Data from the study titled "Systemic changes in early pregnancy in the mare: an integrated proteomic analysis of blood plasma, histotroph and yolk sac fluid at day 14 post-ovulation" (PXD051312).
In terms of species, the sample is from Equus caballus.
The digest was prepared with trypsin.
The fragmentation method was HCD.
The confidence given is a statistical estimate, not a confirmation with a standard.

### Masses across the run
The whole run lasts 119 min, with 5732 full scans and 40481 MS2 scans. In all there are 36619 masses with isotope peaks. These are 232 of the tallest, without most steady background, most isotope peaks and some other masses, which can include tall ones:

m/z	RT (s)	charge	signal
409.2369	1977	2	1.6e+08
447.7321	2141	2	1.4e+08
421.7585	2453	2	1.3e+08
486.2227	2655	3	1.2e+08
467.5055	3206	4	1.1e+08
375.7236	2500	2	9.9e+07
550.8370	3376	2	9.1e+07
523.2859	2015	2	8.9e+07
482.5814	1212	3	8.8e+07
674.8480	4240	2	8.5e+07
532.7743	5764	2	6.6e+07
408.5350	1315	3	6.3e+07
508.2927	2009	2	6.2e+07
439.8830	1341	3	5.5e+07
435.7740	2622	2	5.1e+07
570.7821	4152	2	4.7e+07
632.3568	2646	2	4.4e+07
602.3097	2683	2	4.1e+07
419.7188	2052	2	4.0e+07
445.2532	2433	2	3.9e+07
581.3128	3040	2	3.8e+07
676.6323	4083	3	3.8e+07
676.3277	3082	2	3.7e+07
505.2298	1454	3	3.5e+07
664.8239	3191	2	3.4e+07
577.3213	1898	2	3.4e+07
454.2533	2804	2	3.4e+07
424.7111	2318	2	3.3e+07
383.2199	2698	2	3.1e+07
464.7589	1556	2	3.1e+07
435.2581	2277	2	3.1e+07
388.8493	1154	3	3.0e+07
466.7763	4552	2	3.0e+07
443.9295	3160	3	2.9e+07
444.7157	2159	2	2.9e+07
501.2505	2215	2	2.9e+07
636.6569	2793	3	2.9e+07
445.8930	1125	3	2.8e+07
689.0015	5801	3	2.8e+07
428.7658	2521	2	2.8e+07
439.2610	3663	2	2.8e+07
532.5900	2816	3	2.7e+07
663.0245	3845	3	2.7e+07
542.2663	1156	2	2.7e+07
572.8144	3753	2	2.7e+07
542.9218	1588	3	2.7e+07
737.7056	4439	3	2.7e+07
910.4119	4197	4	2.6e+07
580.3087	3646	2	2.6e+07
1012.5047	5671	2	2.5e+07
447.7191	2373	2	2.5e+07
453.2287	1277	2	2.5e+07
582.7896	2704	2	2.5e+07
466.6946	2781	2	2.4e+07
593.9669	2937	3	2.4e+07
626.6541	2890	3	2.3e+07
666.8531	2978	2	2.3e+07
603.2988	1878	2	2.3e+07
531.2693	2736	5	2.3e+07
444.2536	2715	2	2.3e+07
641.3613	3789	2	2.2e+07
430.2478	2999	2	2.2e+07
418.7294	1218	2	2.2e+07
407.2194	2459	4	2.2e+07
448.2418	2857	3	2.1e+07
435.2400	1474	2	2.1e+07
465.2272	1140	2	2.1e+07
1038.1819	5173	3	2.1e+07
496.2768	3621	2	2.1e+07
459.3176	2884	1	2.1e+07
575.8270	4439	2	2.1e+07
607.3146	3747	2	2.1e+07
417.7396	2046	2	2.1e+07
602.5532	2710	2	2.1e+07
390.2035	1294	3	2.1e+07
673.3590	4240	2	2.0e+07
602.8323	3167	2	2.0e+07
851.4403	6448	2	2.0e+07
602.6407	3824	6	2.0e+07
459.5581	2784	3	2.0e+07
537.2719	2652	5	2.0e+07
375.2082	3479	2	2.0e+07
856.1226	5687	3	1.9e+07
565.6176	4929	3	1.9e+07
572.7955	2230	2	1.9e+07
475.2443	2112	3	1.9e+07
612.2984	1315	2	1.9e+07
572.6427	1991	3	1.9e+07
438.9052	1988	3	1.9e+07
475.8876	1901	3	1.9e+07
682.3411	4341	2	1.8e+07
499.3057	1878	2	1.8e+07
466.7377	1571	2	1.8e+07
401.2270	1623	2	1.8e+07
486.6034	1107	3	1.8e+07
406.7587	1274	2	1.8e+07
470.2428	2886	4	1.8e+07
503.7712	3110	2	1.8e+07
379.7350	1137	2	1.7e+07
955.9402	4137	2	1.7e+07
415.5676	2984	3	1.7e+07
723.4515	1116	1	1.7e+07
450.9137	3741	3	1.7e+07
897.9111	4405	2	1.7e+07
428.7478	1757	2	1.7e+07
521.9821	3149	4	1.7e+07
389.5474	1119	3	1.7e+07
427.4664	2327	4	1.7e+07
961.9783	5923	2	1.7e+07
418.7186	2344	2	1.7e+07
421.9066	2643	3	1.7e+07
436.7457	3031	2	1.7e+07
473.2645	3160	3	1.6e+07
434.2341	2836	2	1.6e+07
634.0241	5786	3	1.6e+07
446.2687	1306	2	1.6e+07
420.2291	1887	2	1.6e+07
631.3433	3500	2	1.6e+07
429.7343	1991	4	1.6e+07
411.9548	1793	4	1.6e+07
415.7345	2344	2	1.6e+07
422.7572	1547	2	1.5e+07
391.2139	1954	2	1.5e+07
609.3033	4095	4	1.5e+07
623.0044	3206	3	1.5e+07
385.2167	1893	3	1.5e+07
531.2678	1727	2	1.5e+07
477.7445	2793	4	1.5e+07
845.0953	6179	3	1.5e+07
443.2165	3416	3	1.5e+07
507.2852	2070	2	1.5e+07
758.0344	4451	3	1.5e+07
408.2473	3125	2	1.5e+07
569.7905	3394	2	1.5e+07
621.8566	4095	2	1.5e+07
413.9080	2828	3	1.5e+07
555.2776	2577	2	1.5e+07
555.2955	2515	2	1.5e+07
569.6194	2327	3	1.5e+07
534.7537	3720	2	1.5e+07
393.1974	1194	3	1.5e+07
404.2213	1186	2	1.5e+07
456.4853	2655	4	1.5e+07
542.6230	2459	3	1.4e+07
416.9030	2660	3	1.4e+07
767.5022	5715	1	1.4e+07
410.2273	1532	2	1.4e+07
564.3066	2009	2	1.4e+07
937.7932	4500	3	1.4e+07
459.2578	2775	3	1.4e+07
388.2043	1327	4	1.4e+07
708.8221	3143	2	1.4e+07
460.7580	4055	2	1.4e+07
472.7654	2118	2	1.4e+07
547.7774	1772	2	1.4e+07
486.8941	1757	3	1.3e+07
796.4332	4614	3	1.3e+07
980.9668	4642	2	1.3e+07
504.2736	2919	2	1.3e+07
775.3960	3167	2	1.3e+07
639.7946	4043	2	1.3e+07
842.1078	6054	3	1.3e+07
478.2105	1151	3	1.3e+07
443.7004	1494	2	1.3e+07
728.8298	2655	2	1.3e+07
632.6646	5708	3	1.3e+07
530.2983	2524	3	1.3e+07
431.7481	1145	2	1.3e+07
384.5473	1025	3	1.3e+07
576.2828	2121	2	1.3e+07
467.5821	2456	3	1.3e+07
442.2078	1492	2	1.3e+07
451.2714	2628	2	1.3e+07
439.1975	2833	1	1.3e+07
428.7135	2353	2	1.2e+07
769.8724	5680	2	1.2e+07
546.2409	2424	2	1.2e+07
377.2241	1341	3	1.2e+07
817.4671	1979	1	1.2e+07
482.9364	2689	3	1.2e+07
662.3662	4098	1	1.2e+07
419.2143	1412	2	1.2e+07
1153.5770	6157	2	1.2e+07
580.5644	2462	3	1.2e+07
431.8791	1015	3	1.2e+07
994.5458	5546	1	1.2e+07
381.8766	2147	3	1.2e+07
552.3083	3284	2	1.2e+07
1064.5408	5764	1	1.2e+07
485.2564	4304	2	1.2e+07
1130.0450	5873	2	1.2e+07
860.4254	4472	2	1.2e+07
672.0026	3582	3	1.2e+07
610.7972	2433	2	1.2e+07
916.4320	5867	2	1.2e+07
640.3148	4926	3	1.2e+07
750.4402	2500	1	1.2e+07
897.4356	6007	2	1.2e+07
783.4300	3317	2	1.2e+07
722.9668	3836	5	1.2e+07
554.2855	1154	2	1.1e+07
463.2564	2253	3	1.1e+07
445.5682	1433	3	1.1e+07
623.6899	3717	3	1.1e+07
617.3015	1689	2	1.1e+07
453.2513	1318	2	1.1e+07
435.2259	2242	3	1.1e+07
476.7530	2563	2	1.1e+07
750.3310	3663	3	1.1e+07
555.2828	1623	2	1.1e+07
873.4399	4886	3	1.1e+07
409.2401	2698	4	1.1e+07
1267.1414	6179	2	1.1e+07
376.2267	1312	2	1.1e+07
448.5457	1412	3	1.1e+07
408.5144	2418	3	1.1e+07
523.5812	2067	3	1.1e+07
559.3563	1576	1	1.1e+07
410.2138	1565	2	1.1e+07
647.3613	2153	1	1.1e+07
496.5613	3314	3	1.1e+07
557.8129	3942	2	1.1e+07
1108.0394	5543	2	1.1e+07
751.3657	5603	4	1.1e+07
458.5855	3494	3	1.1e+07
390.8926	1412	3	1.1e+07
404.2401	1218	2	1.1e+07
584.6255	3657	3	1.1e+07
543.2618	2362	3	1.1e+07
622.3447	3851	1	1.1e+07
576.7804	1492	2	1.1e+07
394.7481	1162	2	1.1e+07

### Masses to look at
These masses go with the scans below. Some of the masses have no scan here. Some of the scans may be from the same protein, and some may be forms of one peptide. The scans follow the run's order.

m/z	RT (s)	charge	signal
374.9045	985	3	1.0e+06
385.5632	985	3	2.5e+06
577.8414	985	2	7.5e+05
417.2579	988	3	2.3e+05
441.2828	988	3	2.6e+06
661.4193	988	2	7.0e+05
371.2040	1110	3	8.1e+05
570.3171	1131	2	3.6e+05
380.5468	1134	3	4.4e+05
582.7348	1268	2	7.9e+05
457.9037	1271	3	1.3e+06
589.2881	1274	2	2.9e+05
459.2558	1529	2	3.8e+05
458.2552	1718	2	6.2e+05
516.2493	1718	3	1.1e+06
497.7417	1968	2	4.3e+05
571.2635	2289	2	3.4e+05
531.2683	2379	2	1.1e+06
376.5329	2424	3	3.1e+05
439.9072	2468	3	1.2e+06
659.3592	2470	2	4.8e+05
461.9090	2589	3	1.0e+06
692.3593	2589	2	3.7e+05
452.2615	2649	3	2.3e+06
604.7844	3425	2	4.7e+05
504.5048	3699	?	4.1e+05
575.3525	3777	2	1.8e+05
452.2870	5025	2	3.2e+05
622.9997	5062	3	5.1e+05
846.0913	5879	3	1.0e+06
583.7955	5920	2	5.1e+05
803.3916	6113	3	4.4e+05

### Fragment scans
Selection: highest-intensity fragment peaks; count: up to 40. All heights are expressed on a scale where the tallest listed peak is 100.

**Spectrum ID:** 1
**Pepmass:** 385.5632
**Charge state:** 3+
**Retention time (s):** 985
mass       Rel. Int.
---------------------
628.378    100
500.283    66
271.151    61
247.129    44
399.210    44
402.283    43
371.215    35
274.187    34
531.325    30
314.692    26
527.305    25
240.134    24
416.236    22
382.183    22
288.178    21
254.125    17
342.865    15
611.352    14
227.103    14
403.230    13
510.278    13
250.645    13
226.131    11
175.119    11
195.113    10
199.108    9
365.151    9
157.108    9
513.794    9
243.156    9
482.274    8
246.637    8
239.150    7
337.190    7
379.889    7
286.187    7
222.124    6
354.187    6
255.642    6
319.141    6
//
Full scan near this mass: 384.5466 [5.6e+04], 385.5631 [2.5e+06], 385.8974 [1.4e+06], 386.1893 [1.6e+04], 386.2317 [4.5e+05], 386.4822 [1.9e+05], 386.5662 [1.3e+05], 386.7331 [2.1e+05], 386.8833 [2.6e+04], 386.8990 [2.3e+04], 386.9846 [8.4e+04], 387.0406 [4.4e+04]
Candidates:
- RNQKPEVRK 99%
Source protein: Large ribosomal subunit protein eL24 (A0A9L0SQQ5)
Assigned peaks: 402.283 = y3, 531.325 = y4, 628.378 = y5, 314.692 = y5^2, 271.151 = b2, 399.210 = b3, 527.305 = b4, 286.187 = y2-NH3, 611.352 = y5-NH3, 254.125 = b2-NH3, 382.183 = b3-NH3, 510.278 = b4-NH3, 255.642 = b4-NH3^2, 243.156 = a2, 371.215 = a3, 379.889 = precursor-NH3^3, 199.108 = internal-PE-CO, 227.103 = internal-PE, 482.274 = internal-PEVR

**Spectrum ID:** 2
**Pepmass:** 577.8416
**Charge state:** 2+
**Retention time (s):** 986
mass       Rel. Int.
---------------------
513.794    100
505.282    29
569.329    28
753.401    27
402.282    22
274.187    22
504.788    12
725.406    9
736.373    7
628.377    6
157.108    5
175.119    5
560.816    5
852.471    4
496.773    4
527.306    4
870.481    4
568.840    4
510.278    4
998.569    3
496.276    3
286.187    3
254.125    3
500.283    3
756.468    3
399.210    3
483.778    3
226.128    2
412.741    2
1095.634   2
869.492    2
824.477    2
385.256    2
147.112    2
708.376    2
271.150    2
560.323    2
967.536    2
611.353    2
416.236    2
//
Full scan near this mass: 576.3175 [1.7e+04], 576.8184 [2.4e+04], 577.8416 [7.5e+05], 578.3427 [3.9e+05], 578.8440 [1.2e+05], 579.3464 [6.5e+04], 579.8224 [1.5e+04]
The same neutral mass as scan 1, at another charge and at about the same time. Shared peaks include that scan's b2, b3, b4, y3 and y5.
Candidates:
- RNQKPEVRK 99%
Source protein: Large ribosomal subunit protein eL24 (A0A9L0SQQ5)
Assigned peaks: 147.112 = y1, 402.282 = y3, 628.377 = y5, 756.468 = y6, 998.569 = y8, 271.150 = b2, 399.210 = b3, 527.306 = b4, 753.401 = b6, 852.471 = b7, 504.788 = b8^2, 286.187 = y2-NH3, 385.256 = y3-NH3, 611.353 = y5-NH3, 254.125 = b2-NH3, 510.278 = b4-NH3, 736.373 = b6-NH3, 496.276 = b8-NH3^2, 725.406 = a6, 824.477 = a7, 568.840 = precursor-H2O^2, 569.329 = precursor-NH3^2

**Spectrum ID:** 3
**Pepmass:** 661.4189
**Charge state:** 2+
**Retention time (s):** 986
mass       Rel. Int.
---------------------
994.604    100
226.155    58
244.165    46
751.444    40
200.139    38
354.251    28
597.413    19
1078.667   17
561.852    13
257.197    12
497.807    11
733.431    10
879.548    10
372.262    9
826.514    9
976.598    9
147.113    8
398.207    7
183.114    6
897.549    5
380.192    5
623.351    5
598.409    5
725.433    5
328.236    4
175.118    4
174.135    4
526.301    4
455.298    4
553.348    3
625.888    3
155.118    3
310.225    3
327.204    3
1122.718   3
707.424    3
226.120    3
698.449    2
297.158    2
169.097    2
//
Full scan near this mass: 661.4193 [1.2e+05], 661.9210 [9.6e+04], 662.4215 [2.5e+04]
Candidates:
- AKKPAGATPKKPK 99%
Source protein: H1.5 linker histone, cluster member (H1-5, A0A9L0T952)
Assigned peaks: 147.113 = y1, 244.165 = y2, 372.262 = y3, 597.413 = y5, 698.449 = y6, 826.514 = y8, 897.549 = y9, 994.604 = y10, 497.807 = y10^2, 1122.718 = y11, 561.852 = y11^2, 200.139 = b2, 328.236 = b3, 553.348 = b6, 725.433 = b8, 1078.667 = b11, 226.155 = y2-H2O, 354.251 = y3-H2O, 879.548 = y9-H2O, 976.598 = y10-H2O, 183.114 = b2-NH3, 310.225 = b3-H2O, 707.424 = b8-H2O, 169.097 = internal-PA, 226.120 = internal-PAG, 257.197 = internal-KK, 297.158 = internal-PAGA, 327.204 = internal-TPK, 455.298 = internal-TPKK

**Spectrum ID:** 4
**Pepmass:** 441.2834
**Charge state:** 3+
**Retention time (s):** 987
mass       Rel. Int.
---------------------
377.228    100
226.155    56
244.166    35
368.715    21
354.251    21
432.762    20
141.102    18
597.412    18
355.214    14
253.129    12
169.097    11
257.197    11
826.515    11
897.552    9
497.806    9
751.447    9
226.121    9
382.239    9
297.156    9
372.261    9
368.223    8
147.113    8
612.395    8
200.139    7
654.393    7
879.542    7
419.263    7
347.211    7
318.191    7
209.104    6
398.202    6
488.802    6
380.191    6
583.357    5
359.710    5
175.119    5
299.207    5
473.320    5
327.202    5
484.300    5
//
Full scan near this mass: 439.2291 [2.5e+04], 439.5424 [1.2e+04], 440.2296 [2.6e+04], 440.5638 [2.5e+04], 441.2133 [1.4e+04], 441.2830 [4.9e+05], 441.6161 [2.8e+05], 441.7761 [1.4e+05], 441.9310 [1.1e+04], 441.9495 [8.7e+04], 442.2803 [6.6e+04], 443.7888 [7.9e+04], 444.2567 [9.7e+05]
The same neutral mass as scan 3, at another charge and at about the same time. The peaks in common include that scan's b2, y1, y2, y3, y5, y8, y9 and y10^2.
Candidates:
- AKKPAGATPKKPK 99%
Source protein: H1.5 linker histone, cluster member (H1-5, A0A9L0T952)
Assigned peaks: 147.113 = y1, 244.166 = y2, 372.261 = y3, 597.412 = y5, 299.207 = y5^2, 826.515 = y8, 897.552 = y9, 497.806 = y10^2, 200.139 = b2, 226.155 = y2-H2O, 354.251 = y3-H2O, 879.542 = y9-H2O, 488.802 = y10-H2O^2, 297.156 = internal-PAGA, 327.202 = internal-TPK, 398.202 = internal-PAGAT

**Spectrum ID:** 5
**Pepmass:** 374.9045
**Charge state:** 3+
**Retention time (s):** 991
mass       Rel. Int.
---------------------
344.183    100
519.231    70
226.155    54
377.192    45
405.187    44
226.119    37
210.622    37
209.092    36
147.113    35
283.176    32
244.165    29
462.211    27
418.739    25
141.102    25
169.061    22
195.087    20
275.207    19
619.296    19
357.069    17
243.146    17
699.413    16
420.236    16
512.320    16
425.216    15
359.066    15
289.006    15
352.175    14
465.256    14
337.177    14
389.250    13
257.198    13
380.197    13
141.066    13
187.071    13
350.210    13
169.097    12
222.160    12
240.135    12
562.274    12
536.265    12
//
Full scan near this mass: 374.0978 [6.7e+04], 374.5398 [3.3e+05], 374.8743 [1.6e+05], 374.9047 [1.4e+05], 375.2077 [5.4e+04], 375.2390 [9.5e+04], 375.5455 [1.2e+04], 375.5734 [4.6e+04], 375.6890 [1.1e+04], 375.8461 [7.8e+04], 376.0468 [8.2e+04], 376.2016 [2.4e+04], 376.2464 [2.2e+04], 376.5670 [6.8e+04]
Candidates:
- PAGATPKKPKK 60%
- something else 40%
Assigned peaks: 147.113 = y1, 275.207 = y2, 169.097 = b2, 226.119 = b3, 257.198 = y2-H2O, 380.197 = b5-H2O, 141.102 = a2

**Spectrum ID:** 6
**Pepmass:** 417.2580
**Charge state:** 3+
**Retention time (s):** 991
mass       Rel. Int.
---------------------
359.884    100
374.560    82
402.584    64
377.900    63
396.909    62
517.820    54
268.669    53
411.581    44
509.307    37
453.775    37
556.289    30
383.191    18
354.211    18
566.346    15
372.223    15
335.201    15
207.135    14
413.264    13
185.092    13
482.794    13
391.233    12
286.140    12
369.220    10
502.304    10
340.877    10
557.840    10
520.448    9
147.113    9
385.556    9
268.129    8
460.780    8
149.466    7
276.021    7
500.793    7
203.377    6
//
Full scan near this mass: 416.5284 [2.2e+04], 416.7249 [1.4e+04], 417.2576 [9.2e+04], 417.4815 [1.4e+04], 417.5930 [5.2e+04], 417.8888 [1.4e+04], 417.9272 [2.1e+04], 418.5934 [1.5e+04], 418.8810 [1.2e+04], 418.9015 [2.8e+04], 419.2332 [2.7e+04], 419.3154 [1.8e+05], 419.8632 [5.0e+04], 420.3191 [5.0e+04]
Candidates: no peptide assigned

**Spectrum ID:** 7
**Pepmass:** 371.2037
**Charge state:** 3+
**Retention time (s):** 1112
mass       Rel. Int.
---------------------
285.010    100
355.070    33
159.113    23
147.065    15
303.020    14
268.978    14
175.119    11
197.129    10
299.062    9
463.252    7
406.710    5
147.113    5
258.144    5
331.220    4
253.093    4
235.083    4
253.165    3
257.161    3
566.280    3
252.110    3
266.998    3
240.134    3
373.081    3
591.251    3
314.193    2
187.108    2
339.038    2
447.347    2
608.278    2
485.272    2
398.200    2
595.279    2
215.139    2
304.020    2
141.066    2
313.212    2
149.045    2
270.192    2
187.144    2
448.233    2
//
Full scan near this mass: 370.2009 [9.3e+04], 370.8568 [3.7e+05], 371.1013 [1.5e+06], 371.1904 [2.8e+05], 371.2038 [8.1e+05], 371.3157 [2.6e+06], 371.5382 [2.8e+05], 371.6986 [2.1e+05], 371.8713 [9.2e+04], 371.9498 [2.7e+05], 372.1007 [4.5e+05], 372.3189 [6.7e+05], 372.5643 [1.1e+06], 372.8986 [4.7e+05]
Candidates:
- SVITQHDRR 95%
Source protein: UDP-GlcNAc:betaGal beta-1,3-N-acetylglucosaminyltransferase 7 (B3GNT7, A0A9L0TIB7)
Assigned peaks: 175.119 = y1, 331.220 = y2, 406.710 = y6^2, 463.252 = y7^2, 187.108 = b2, 313.212 = y2-H2O, 314.193 = y2-NH3, 566.280 = y4-NH3, 398.200 = y6-NH3^2, 159.113 = a2

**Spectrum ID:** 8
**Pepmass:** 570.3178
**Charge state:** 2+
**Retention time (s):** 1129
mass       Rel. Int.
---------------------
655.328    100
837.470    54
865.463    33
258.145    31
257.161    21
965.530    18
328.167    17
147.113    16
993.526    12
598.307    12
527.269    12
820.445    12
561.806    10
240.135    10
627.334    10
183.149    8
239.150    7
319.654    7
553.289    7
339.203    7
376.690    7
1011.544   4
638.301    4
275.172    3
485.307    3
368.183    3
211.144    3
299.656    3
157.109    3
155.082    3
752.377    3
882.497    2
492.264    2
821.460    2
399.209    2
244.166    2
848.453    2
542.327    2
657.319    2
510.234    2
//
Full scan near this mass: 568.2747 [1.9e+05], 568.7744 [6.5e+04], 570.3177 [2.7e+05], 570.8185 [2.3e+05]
Candidates:
- RQGGQAGPLQK 99%
Source protein: Ras GTPase-activating-like protein IQGAP1 (IQGAP1, A0A3Q2HXB2)
Assigned peaks: 147.113 = y1, 275.172 = y2, 485.307 = y4, 542.327 = y5, 492.264 = y10^2, 399.209 = b4, 527.269 = b5, 598.307 = b6, 299.656 = b6^2, 655.328 = b7, 328.167 = b7^2, 752.377 = b8, 376.690 = b8^2, 865.463 = b9, 993.526 = b10, 257.161 = y2-H2O, 258.145 = y2-NH3, 510.234 = b5-NH3, 638.301 = b7-NH3, 319.654 = b7-NH3^2, 368.183 = b8-NH3^2, 848.453 = b9-NH3, 627.334 = a7, 837.470 = a9, 965.530 = a10, 561.806 = precursor-NH3^2, 155.082 = internal-GP, 183.149 = internal-PL-CO, 211.144 = internal-PL, 339.203 = internal-PLQ

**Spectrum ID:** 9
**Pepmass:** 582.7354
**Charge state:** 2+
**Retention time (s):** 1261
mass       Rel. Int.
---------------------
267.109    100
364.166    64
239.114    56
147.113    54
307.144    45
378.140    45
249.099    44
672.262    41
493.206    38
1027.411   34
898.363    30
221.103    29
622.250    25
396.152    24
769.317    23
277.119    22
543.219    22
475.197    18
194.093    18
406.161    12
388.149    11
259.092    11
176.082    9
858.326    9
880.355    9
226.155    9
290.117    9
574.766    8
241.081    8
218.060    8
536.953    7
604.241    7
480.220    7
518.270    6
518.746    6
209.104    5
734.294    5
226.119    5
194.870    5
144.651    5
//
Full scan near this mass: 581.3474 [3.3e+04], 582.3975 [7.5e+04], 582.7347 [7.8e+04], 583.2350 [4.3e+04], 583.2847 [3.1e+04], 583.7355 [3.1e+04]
Candidates:
- HEEFEEGC(cam)K 99%
Source protein: Glyoxalase domain-containing protein 4 (GLOD4, K9KCF1)
Assigned peaks: 147.113 = y1, 307.144 = y2, 364.166 = y3, 493.206 = y4, 622.250 = y5, 769.317 = y6, 898.363 = y7, 1027.411 = y8, 267.109 = b2, 396.152 = b3, 543.219 = b4, 672.262 = b5, 858.326 = b7, 290.117 = y2-NH3, 475.197 = y4-H2O, 604.241 = y5-H2O, 880.355 = y7-H2O, 249.099 = b2-H2O, 378.140 = b3-H2O, 239.114 = a2, 218.060 = internal-GC(cam), 241.081 = internal-EE-H2O, 259.092 = internal-EE, 277.119 = internal-EF, 388.149 = internal-EEF-H2O, 406.161 = internal-EEF

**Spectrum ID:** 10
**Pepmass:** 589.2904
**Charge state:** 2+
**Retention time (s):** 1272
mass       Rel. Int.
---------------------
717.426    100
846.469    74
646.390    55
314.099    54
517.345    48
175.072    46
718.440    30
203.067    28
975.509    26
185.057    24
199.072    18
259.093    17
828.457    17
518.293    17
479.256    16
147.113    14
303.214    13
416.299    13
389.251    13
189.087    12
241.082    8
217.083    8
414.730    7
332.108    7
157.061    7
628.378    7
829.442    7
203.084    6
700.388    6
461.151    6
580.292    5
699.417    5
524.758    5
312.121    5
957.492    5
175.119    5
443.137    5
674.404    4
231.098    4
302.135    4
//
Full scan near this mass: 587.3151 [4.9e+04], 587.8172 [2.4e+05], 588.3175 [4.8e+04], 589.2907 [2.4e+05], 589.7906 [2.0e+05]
Candidates:
- DSEEAETIRK 99%
Source protein: Poly [ADP-ribose] polymerase (PARP1, A0A3Q2HCI1)
Assigned peaks: 147.113 = y1, 303.214 = y2, 416.299 = y3, 517.345 = y4, 646.390 = y5, 717.426 = y6, 846.469 = y7, 975.509 = y8, 203.067 = b2, 332.108 = b3, 461.151 = b4, 628.378 = y5-H2O, 699.417 = y6-H2O, 828.457 = y7-H2O, 829.442 = y7-NH3, 414.730 = y7-H2O^2, 957.492 = y8-H2O, 479.256 = y8-H2O^2, 185.057 = b2-H2O, 314.099 = b3-H2O, 443.137 = b4-H2O, 175.072 = a2, 189.087 = internal-SE-CO, 199.072 = internal-SE-H2O, 217.083 = internal-SE, 231.098 = internal-ET, 241.082 = internal-EE-H2O, 259.093 = internal-EE, 302.135 = internal-AET

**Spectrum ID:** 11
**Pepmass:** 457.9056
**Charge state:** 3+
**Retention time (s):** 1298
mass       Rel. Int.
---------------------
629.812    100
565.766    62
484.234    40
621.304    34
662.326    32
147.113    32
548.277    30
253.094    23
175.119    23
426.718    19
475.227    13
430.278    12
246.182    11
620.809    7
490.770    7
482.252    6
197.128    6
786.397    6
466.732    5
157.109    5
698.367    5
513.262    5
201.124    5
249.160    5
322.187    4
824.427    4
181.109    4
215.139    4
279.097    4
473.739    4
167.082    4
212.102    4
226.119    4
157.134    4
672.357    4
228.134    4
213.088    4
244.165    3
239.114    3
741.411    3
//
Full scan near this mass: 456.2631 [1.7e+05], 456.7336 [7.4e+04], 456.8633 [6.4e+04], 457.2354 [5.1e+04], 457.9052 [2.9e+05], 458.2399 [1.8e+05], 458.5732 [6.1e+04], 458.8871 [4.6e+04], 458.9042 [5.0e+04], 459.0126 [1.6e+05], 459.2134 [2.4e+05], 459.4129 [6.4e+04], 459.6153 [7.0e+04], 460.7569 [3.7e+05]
Candidates:
- IYDREQTRYK 60%
- something else 40%
Source protein: Ras GTPase-activating-like protein IQGAP1 (IQGAP1, A0A3Q2HXB2), if the peptide is right
Assigned peaks: 147.113 = y1, 824.427 = y6, 490.770 = y7^2, 629.812 = y9^2, 548.277 = b4, 482.252 = y7-NH3^2, 620.809 = y9-H2O^2, 621.304 = y9-NH3^2, 249.160 = a2, 279.097 = internal-YD

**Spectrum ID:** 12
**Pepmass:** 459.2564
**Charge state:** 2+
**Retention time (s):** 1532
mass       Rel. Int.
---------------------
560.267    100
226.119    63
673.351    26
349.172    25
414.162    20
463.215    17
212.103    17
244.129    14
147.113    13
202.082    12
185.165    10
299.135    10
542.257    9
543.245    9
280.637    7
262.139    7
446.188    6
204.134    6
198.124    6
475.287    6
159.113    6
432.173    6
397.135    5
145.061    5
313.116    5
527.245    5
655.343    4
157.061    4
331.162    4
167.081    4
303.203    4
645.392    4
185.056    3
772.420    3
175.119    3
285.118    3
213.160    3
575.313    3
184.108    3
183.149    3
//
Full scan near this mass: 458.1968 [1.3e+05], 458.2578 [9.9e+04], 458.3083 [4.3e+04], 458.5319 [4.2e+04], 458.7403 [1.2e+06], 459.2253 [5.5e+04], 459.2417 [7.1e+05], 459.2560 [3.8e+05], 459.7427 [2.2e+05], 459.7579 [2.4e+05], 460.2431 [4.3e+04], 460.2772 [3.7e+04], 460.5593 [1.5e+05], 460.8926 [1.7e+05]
Candidates:
- SNAGIATVGK 90%
Source protein: Influenza virus NS1A binding protein (IVNS1ABP, A0A3Q2HBF2)
Assigned peaks: 147.113 = y1, 204.134 = y2, 303.203 = y3, 475.287 = y5, 645.392 = y7, 202.082 = b2, 185.056 = b2-NH3, 313.116 = b4-NH3
Looks chimeric with: GSVLPNSDK (2+, m/z 458.74): 145.061 = b2, 244.129 = b3, 262.139 = y2, 349.172 = y3, 463.215 = y4, 560.267 = y5, 655.343 = b7, 673.351 = y6, 772.420 = y7

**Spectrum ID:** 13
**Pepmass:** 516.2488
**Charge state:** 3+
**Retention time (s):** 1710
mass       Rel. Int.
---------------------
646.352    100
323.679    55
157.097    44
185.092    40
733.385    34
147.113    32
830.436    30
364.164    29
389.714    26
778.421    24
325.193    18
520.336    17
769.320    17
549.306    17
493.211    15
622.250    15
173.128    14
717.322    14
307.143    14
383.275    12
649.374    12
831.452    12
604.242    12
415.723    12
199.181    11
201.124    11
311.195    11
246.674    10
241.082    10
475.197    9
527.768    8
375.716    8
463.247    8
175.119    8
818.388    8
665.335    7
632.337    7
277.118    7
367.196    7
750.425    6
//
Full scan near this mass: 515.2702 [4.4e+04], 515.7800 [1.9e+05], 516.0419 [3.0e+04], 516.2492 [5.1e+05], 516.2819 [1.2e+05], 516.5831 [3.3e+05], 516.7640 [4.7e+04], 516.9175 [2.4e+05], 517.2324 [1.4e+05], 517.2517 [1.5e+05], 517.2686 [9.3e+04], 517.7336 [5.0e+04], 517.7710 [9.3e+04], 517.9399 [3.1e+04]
Relative to scan 9, the neutral mass is about 382.27 Da heavier. Recurring here: that scan's y1, y2, y3, y4, y5 and y6. Shifted by that mass: that scan's b2 to 649.374 (b5 here), b3 to 778.421 (b6 here).
Candidates:
- ILRHEEFEEGC(cam)K 99%
Source protein: Glyoxalase domain-containing protein 4 (GLOD4, K9KCF1)
Assigned peaks: 147.113 = y1, 307.143 = y2, 364.164 = y3, 493.211 = y4, 622.250 = y5, 769.320 = y6, 717.322 = y11^2, 383.275 = b3, 520.336 = b4, 649.374 = b5, 325.193 = b5^2, 778.421 = b6, 389.714 = b6^2, 463.247 = b7^2, 527.768 = b8^2, 475.197 = y4-H2O, 604.242 = y5-H2O, 199.181 = a2, 750.425 = a6

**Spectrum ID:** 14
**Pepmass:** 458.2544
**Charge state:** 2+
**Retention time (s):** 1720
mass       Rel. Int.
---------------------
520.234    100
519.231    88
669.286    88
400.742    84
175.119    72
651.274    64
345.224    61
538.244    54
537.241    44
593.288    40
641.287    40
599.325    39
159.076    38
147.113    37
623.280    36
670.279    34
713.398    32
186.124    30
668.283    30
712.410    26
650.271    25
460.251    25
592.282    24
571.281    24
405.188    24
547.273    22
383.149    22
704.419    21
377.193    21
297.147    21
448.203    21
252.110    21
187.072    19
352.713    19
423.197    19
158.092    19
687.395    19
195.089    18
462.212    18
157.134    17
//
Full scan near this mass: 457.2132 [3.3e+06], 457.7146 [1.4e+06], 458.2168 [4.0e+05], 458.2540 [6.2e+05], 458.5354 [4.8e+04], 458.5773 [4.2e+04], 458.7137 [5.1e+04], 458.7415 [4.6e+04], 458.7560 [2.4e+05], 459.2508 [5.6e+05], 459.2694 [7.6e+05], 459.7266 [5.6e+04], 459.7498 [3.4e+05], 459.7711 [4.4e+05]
Candidates:
- DAIRDGLR 85%
- something else 15%
Source protein: Chaperonin containing TCP1 subunit 6A (CCT6A, F7CG77)
Assigned peaks: 175.119 = y1, 345.224 = y3, 460.251 = y4, 400.742 = y7^2, 187.072 = b2, 571.281 = b5, 158.092 = y1-NH3, 599.325 = y5-NH3, 712.410 = y6-NH3, 159.076 = a2

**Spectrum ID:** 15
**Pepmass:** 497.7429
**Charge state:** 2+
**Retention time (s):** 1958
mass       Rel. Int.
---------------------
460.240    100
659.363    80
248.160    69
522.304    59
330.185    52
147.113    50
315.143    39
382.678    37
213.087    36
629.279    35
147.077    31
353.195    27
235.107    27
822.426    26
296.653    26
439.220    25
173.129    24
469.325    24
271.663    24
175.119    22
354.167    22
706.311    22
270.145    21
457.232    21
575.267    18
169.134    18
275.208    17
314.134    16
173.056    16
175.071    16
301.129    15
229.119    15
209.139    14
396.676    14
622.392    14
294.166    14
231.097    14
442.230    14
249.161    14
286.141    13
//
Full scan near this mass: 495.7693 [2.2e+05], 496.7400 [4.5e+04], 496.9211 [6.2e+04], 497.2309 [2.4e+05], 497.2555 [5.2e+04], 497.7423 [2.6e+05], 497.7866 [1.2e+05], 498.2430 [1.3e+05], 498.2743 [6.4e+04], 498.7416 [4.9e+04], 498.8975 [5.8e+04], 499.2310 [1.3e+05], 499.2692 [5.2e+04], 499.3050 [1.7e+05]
Candidates: not identified

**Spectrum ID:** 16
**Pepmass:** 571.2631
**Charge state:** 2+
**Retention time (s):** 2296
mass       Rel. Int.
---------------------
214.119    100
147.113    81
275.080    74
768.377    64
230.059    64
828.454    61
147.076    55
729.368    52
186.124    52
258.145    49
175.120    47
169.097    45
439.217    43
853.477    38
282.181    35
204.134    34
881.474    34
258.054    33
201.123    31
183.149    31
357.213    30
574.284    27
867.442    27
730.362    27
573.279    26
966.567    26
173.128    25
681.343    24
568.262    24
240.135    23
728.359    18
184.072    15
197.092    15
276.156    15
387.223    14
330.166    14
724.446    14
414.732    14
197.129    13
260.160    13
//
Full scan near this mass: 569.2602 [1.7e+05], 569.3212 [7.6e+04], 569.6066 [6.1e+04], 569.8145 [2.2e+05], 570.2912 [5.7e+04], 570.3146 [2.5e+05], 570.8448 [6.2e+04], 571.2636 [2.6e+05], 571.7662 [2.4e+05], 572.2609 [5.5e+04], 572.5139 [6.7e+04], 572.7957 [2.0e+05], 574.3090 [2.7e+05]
Candidates:
- C(cam)NVSLEYEK 99%
Source protein: Chaperonin containing TCP1 subunit 6A (CCT6A, F7CG77)
Assigned peaks: 147.113 = y1, 276.156 = y2, 439.217 = y3, 568.262 = y4, 681.343 = y5, 768.377 = y6, 867.442 = y7, 275.080 = b2, 258.145 = y2-H2O, 258.054 = b2-NH3, 330.166 = internal-SLE

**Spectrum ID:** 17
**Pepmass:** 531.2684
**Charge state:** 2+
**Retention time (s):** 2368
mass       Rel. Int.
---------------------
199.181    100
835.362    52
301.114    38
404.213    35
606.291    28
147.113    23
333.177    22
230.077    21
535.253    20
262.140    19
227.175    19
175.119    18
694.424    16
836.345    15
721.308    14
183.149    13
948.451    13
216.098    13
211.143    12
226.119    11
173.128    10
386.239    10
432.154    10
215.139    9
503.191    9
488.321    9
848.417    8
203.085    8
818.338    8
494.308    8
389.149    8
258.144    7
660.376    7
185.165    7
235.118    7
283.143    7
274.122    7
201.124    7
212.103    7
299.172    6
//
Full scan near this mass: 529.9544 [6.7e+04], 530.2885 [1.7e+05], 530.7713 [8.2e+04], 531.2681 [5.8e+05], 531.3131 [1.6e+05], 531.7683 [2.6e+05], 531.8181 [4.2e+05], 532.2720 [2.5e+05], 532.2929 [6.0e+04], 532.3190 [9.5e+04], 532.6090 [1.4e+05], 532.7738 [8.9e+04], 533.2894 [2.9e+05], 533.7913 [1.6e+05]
Candidates:
- LLNDAMAADK 99%
Source protein: Glyoxalase domain-containing protein 4 (GLOD4, K9KCF1)
Assigned peaks: 147.113 = y1, 262.140 = y2, 333.177 = y3, 404.213 = y4, 535.253 = y5, 606.291 = y6, 835.362 = y8, 948.451 = y9, 227.175 = b2, 818.338 = y8-NH3, 199.181 = a2, 203.085 = internal-AM, 230.077 = internal-ND, 274.122 = internal-AMA, 301.114 = internal-NDA, 389.149 = internal-DAMA, 432.154 = internal-NDAM

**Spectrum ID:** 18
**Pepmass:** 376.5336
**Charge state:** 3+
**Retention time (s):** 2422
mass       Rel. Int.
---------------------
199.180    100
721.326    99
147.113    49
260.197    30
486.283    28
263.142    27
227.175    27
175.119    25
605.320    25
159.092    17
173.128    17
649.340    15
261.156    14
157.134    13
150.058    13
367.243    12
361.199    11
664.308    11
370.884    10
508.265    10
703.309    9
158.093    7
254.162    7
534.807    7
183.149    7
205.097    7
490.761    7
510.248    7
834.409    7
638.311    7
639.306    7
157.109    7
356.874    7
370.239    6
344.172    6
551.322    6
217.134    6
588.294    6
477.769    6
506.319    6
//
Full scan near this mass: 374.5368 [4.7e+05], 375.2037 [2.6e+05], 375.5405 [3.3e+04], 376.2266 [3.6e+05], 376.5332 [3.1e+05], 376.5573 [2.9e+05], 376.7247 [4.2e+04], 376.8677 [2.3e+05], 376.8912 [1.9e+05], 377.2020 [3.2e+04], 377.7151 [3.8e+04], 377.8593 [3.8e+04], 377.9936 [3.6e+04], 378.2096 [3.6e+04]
Candidates:
- FGTRFGSDLK 90%
Source protein: Mitochondrial 3-ketoacyl-CoA thiolase-like protein (ACAA2, K9K2H8)
Assigned peaks: 147.113 = y1, 260.197 = y2, 490.761 = y9^2, 205.097 = b2

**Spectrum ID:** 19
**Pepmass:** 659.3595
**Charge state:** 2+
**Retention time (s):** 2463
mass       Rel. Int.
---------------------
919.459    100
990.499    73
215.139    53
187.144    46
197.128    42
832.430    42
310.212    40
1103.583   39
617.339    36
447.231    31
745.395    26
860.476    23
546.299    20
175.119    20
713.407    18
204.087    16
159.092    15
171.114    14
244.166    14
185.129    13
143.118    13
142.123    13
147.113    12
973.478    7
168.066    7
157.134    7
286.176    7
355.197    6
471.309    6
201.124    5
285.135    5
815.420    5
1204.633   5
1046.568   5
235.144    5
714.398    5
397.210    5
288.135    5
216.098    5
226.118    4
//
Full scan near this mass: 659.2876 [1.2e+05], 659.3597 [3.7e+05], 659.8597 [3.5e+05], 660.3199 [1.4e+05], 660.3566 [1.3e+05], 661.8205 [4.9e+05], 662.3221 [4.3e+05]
Candidates:
- ITLASSQAVSNAR 99%
Source protein: Glyoxalase domain-containing protein 4 (GLOD4, K9KCF1)
Assigned peaks: 175.119 = y1, 447.231 = y4, 546.299 = y5, 617.339 = y6, 745.395 = y7, 832.430 = y8, 919.459 = y9, 990.499 = y10, 1103.583 = y11, 1204.633 = y12, 215.139 = b2, 973.478 = y10-NH3, 197.128 = b2-H2O, 310.212 = b3-H2O, 187.144 = a2, 143.118 = internal-AV-CO, 157.134 = internal-LA-CO, 171.114 = internal-AV, 185.129 = internal-LA, 216.098 = internal-SQ, 286.176 = internal-TLA

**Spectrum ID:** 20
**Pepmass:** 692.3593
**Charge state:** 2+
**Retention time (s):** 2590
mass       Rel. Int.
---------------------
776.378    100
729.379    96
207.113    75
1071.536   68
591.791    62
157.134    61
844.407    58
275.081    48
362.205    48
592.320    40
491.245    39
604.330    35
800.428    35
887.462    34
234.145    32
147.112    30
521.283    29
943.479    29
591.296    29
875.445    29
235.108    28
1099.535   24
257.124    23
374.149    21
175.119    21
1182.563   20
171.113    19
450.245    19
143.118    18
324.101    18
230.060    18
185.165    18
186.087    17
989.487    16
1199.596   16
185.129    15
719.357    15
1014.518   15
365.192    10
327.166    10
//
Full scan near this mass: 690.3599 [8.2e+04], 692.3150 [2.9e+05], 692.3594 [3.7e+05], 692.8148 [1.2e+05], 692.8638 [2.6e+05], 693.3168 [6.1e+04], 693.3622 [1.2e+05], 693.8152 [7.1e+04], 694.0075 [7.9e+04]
Candidates:
- AIQGAVDHAAAFGR 99%
Source protein: Glyoxalase domain-containing protein 4 (GLOD4, K9KCF1)
Assigned peaks: 175.119 = y1, 450.245 = y4, 521.283 = y5, 592.320 = y6, 729.379 = y7, 365.192 = y7^2, 844.407 = y8, 943.479 = y9, 1014.518 = y10, 1071.536 = y11, 1199.596 = y12, 185.129 = b2, 1182.563 = y12-NH3, 591.296 = y12-H2O^2, 591.791 = y12-NH3^2, 157.134 = a2, 143.118 = internal-AV-CO, 171.113 = internal-AV, 186.087 = internal-QG, 257.124 = internal-QGA

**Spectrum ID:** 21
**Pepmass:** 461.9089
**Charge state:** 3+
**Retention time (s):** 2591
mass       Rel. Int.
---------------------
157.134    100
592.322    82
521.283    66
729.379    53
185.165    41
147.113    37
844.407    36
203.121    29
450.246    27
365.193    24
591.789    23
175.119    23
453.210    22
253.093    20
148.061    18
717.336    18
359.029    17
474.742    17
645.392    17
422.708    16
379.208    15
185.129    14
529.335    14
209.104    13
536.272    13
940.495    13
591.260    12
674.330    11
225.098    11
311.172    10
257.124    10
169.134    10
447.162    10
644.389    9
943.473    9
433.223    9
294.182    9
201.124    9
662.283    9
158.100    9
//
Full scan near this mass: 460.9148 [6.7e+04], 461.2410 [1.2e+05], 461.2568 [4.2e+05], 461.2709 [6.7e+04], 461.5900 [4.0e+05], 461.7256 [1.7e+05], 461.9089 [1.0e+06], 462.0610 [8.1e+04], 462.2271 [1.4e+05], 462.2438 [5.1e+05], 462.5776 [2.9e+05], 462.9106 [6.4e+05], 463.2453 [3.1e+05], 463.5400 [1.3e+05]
The same neutral mass as scan 20, at another charge and at about the same time. The peaks in common include that scan's y1, y4, y5, y6, y7, y7^2, y8 and y9.
Candidates:
- AIQGAVDHAAAFGR 99%
Source protein: Glyoxalase domain-containing protein 4 (GLOD4, K9KCF1)
Assigned peaks: 175.119 = y1, 379.208 = y3, 450.246 = y4, 521.283 = y5, 592.322 = y6, 729.379 = y7, 365.193 = y7^2, 844.407 = y8, 422.708 = y8^2, 943.473 = y9, 536.272 = y11^2, 185.129 = b2, 433.223 = y4-NH3, 591.789 = y12-NH3^2, 157.134 = a2, 209.104 = internal-HA, 225.098 = internal-DH-CO, 253.093 = internal-DH, 257.124 = internal-QGA

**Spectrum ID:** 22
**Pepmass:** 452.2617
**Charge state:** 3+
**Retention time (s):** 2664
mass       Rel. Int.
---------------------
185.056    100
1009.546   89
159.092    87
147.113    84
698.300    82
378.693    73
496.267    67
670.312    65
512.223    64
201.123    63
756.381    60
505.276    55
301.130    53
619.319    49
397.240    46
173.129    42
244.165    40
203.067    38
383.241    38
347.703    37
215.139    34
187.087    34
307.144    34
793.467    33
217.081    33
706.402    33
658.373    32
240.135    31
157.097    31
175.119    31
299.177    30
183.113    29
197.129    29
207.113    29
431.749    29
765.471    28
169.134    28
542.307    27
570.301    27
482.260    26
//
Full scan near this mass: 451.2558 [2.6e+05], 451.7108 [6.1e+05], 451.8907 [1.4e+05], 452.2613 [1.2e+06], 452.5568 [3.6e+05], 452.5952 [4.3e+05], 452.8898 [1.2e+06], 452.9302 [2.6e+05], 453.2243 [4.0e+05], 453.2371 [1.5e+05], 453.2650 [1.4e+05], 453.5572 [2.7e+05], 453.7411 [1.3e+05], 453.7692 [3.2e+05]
Candidates: unassigned

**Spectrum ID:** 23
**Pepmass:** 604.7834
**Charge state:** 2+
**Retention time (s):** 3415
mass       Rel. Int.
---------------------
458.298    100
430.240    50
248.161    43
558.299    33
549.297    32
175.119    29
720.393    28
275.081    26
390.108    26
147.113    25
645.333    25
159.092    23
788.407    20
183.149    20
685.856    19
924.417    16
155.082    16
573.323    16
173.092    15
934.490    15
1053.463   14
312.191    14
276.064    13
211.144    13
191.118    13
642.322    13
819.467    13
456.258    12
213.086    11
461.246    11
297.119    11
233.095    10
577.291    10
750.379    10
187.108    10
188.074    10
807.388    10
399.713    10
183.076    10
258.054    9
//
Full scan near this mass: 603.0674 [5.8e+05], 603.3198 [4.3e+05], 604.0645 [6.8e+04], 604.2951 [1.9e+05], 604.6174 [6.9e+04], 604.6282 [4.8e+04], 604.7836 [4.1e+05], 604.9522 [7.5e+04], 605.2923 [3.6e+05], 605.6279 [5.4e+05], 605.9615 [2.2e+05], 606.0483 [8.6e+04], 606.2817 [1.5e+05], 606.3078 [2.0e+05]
Candidates:
- NC(cam)DVFDPITK 99%
Source protein: Influenza virus NS1A binding protein (IVNS1ABP, A0A3Q2HBF2)
Assigned peaks: 147.113 = y1, 248.161 = y2, 458.298 = y4, 573.323 = y5, 720.393 = y6, 819.467 = y7, 934.490 = y8, 275.081 = b2, 390.108 = b3, 258.054 = b2-NH3, 312.191 = internal-PIT

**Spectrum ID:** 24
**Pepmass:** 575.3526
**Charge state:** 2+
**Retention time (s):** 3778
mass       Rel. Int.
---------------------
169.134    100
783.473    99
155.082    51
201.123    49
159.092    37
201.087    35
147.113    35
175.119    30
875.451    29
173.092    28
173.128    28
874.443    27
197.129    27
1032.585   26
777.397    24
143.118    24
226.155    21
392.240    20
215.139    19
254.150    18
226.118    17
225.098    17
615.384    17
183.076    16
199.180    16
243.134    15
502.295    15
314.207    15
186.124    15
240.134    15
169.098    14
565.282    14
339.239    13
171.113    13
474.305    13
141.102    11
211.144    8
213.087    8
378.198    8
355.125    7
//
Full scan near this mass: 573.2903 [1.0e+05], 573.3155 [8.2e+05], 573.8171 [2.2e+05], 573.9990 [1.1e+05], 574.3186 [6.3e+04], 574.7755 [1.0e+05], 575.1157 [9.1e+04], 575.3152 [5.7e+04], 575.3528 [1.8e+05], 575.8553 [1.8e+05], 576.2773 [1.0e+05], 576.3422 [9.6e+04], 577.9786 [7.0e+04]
Candidates:
- IGPVPAINGALK 80%
- something else 20%
Source protein: Mitochondrial 3-ketoacyl-CoA thiolase-like protein (ACAA2, K9K2H8), if the peptide is right
Assigned peaks: 147.113 = y1, 502.295 = y5, 615.384 = y6, 783.473 = y8, 392.240 = y8^2, 171.113 = b2, 314.207 = y3-NH3, 143.118 = a2, 254.150 = internal-GPV

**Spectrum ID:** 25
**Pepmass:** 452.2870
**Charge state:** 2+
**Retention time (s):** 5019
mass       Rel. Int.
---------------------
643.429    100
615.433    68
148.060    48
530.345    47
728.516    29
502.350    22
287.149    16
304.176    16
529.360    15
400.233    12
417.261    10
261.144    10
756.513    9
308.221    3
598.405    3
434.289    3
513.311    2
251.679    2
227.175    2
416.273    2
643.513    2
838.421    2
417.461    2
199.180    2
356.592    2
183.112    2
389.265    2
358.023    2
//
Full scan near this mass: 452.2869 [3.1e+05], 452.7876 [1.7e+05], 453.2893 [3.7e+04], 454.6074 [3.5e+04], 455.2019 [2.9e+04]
Candidates:
- FRLILIE 98%
Source protein: Small ribosomal subunit protein uS15 (RPS13, A0A9L0SKH3)
Assigned peaks: 148.060 = y1, 261.144 = y2, 304.176 = b2, 417.261 = b3, 530.345 = b4, 643.429 = b5, 756.513 = b6, 287.149 = b2-NH3, 400.233 = b3-NH3, 389.265 = a3, 502.350 = a4, 615.433 = a5, 728.516 = a6, 199.180 = internal-LI-CO, 227.175 = internal-LI

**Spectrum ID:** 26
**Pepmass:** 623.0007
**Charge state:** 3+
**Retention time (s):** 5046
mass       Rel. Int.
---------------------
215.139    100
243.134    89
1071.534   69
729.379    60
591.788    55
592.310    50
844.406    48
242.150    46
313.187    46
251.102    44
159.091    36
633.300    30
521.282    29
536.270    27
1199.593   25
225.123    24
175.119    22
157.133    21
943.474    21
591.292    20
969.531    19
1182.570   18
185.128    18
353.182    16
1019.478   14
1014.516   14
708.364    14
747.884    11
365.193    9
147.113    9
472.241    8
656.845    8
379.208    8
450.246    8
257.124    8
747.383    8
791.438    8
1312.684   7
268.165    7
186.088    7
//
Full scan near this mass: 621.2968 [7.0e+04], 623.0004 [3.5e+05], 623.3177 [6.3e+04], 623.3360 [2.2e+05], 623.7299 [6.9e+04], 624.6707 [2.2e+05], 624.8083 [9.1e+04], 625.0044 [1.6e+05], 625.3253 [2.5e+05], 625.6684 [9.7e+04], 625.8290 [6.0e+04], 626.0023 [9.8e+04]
Against scan 21, the neutral mass is about 483.28 Da heavier. Shared peaks include that scan's y3, y4, y5, y7, y7^2, y8, y9 and y11^2.
Candidates:
- LELQAIQGAVDHAAAFGR 99%
Source protein: Glyoxalase domain-containing protein 4 (GLOD4, K9KCF1)
Assigned peaks: 175.119 = y1, 379.208 = y3, 450.246 = y4, 521.282 = y5, 729.379 = y7, 365.193 = y7^2, 844.406 = y8, 943.474 = y9, 472.241 = y9^2, 1014.516 = y10, 1071.534 = y11, 536.270 = y11^2, 1199.593 = y12, 1312.684 = y13, 656.845 = y13^2, 243.134 = b2, 1182.570 = y12-NH3, 591.292 = y12-H2O^2, 591.788 = y12-NH3^2, 747.383 = y15-H2O^2, 225.123 = b2-H2O, 215.139 = a2, 157.133 = internal-AI-CO, 185.128 = internal-AI, 186.088 = internal-QG, 242.150 = internal-LQ, 257.124 = internal-QGA, 313.187 = internal-LQA, 747.884 = y15-H2O^2 iso1

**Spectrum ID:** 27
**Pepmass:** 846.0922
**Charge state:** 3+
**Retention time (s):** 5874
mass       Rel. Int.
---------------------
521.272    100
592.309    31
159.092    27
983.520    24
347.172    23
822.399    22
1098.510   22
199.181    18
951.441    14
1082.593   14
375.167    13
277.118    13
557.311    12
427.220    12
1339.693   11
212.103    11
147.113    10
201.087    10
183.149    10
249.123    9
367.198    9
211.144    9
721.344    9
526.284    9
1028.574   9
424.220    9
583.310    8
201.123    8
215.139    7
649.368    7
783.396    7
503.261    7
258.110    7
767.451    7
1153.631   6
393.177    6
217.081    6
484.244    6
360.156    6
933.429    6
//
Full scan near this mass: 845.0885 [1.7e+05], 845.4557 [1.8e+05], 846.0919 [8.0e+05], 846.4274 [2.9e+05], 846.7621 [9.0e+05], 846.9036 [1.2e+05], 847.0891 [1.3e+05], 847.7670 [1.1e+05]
Candidates:
- KLEWPLSEVAEGVFETEAPGGYK 99%
Source protein: Glyoxalase domain-containing protein 4 (GLOD4, K9KCF1)
Assigned peaks: 147.113 = y1, 367.198 = y3, 424.220 = y4, 521.272 = y5, 592.309 = y6, 822.399 = y8, 951.441 = y9, 1098.510 = y10, 557.311 = b4, 767.451 = b6, 983.520 = b8, 1082.593 = b9, 1153.631 = b10, 1339.693 = b12, 933.429 = y9-H2O, 183.149 = internal-PL-CO, 201.087 = internal-AE, 201.123 = internal-LS, 211.144 = internal-PL, 212.103 = internal-PGG, 217.081 = internal-SE, 249.123 = internal-FE-CO, 258.110 = internal-AEG, 277.118 = internal-FE, 375.167 = internal-PGGY, 427.220 = internal-PLSE, 526.284 = internal-PLSEV, 159.092 = immonium W

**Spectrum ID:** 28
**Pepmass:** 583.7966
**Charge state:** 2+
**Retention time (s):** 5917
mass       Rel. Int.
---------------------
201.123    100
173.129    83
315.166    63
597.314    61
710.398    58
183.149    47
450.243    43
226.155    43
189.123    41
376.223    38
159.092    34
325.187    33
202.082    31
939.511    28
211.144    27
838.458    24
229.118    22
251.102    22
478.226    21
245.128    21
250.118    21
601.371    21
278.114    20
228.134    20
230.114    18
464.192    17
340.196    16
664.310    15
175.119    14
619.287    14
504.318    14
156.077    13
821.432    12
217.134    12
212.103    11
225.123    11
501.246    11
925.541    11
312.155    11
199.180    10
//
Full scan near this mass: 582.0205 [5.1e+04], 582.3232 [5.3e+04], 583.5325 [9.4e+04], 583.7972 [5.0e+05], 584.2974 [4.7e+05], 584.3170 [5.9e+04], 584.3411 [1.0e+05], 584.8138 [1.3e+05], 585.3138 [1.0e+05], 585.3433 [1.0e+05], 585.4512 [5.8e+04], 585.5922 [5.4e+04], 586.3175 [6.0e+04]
Candidates:
- SLNYWSNLLG 99%
Source protein: Glyoxalase domain-containing protein 4 (GLOD4, K9KCF1)
Assigned peaks: 189.123 = y2, 201.123 = b2, 315.166 = b3, 478.226 = b4, 664.310 = b5, 173.129 = a2, 464.192 = internal-NYW, 501.246 = internal-WSNL, 159.092 = immonium W

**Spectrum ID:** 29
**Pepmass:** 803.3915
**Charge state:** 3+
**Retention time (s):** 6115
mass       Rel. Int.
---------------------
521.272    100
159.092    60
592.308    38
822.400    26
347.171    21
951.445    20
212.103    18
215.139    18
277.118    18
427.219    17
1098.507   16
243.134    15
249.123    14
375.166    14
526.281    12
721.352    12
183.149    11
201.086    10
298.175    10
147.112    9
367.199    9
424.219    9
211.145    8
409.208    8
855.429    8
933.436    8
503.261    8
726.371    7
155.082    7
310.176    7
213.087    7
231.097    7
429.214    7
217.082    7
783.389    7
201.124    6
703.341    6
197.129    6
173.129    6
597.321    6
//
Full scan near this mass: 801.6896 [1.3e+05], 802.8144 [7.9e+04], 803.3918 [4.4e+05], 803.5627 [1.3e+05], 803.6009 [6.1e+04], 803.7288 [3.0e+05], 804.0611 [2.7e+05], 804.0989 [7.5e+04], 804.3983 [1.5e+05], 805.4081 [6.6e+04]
Against scan 27, the neutral mass is about 128.10 Da lighter. Recurring here: scan 27's y1, y3, y4, y5, y6, y8, y9 and y10. Shifted by that mass: scan 27's b4 to 429.214 (b3 here), b8 to 855.429 (b7 here).
Candidates:
- LEWPLSEVAEGVFETEAPGGYK 99%
Source protein: Glyoxalase domain-containing protein 4 (GLOD4, K9KCF1)
Assigned peaks: 147.112 = y1, 310.176 = y2, 367.199 = y3, 424.219 = y4, 521.272 = y5, 592.308 = y6, 721.352 = y7, 822.400 = y8, 951.445 = y9, 1098.507 = y10, 243.134 = b2, 429.214 = b3, 855.429 = b7, 703.341 = y7-H2O, 933.436 = y9-H2O, 215.139 = a2, 155.082 = internal-PG, 173.129 = internal-LS-CO, 183.149 = internal-PL-CO, 201.086 = internal-AE, 201.124 = internal-LS, 211.145 = internal-PL, 212.103 = internal-PGG, 213.087 = internal-ET-H2O, 217.082 = internal-SE, 231.097 = internal-ET, 249.123 = internal-FE-CO, 277.118 = internal-FE, 298.175 = internal-PLS, 375.166 = internal-PGGY, 427.219 = internal-PLSE, 597.321 = internal-PLSEVA, 159.092 = immonium W

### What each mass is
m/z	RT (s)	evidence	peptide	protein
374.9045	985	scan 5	PAGATPKKPKK (uncertain)	-
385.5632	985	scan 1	RNQKPEVRK	Large ribosomal subunit protein eL24 (A0A9L0SQQ5)
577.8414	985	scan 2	RNQKPEVRK	Large ribosomal subunit protein eL24 (A0A9L0SQQ5)
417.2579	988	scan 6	no label	-
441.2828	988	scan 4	AKKPAGATPKKPK	H1-5
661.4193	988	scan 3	AKKPAGATPKKPK	H1-5
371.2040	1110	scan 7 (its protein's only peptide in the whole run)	SVITQHDRR	B3GNT7 (rests on one peptide)
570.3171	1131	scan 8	RQGGQAGPLQK	IQGAP1
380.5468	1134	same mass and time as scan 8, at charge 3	RQGGQAGPLQK	IQGAP1
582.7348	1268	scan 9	HEEFEEGC(cam)K	GLOD4
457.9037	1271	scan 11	IYDREQTRYK (uncertain)	IQGAP1, if the peptide is right
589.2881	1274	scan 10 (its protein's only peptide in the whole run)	DSEEAETIRK	PARP1 (rests on one peptide)
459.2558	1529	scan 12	SNAGIATVGK	IVNS1ABP
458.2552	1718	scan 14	DAIRDGLR	CCT6A
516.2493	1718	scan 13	ILRHEEFEEGC(cam)K	GLOD4
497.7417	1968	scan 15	no label	-
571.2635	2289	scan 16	C(cam)NVSLEYEK	CCT6A
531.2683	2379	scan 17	LLNDAMAADK	GLOD4
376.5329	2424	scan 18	FGTRFGSDLK	ACAA2
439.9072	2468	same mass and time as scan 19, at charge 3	ITLASSQAVSNAR	GLOD4
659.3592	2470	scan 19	ITLASSQAVSNAR	GLOD4
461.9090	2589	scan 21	AIQGAVDHAAAFGR	GLOD4
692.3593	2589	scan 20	AIQGAVDHAAAFGR	GLOD4
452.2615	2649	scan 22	no label	-
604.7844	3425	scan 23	NC(cam)DVFDPITK	IVNS1ABP
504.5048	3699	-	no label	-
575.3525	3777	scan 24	IGPVPAINGALK (uncertain)	ACAA2, if the peptide is right
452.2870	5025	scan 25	FRLILIE	RPS13
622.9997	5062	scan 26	LELQAIQGAVDHAAAFGR	GLOD4
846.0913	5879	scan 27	KLEWPLSEVAEGVFETEAPGGYK	GLOD4
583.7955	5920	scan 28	SLNYWSNLLG	GLOD4
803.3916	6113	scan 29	LEWPLSEVAEGVFETEAPGGYK	GLOD4

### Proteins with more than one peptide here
- Scans 9, 13, 17, 19, 20, 21, 26, 27, 28 and 29: 9 peptides of Glyoxalase domain-containing protein 4 (GLOD4, K9KCF1). These scans cover residues 31-42, 89-124, 151-160, 184-201 and 274-283 of its 298 residues.
- Scans 12 and 23: 2 peptides of Influenza virus NS1A binding protein (IVNS1ABP, A0A3Q2HBF2). These scans cover residues 480-489 and 596-605 of its 641 residues.
- Scans 14 and 16: 2 peptides of Chaperonin containing TCP1 subunit 6A (CCT6A, F7CG77). These scans cover residues 226-234 and 382-389 of its 524 residues.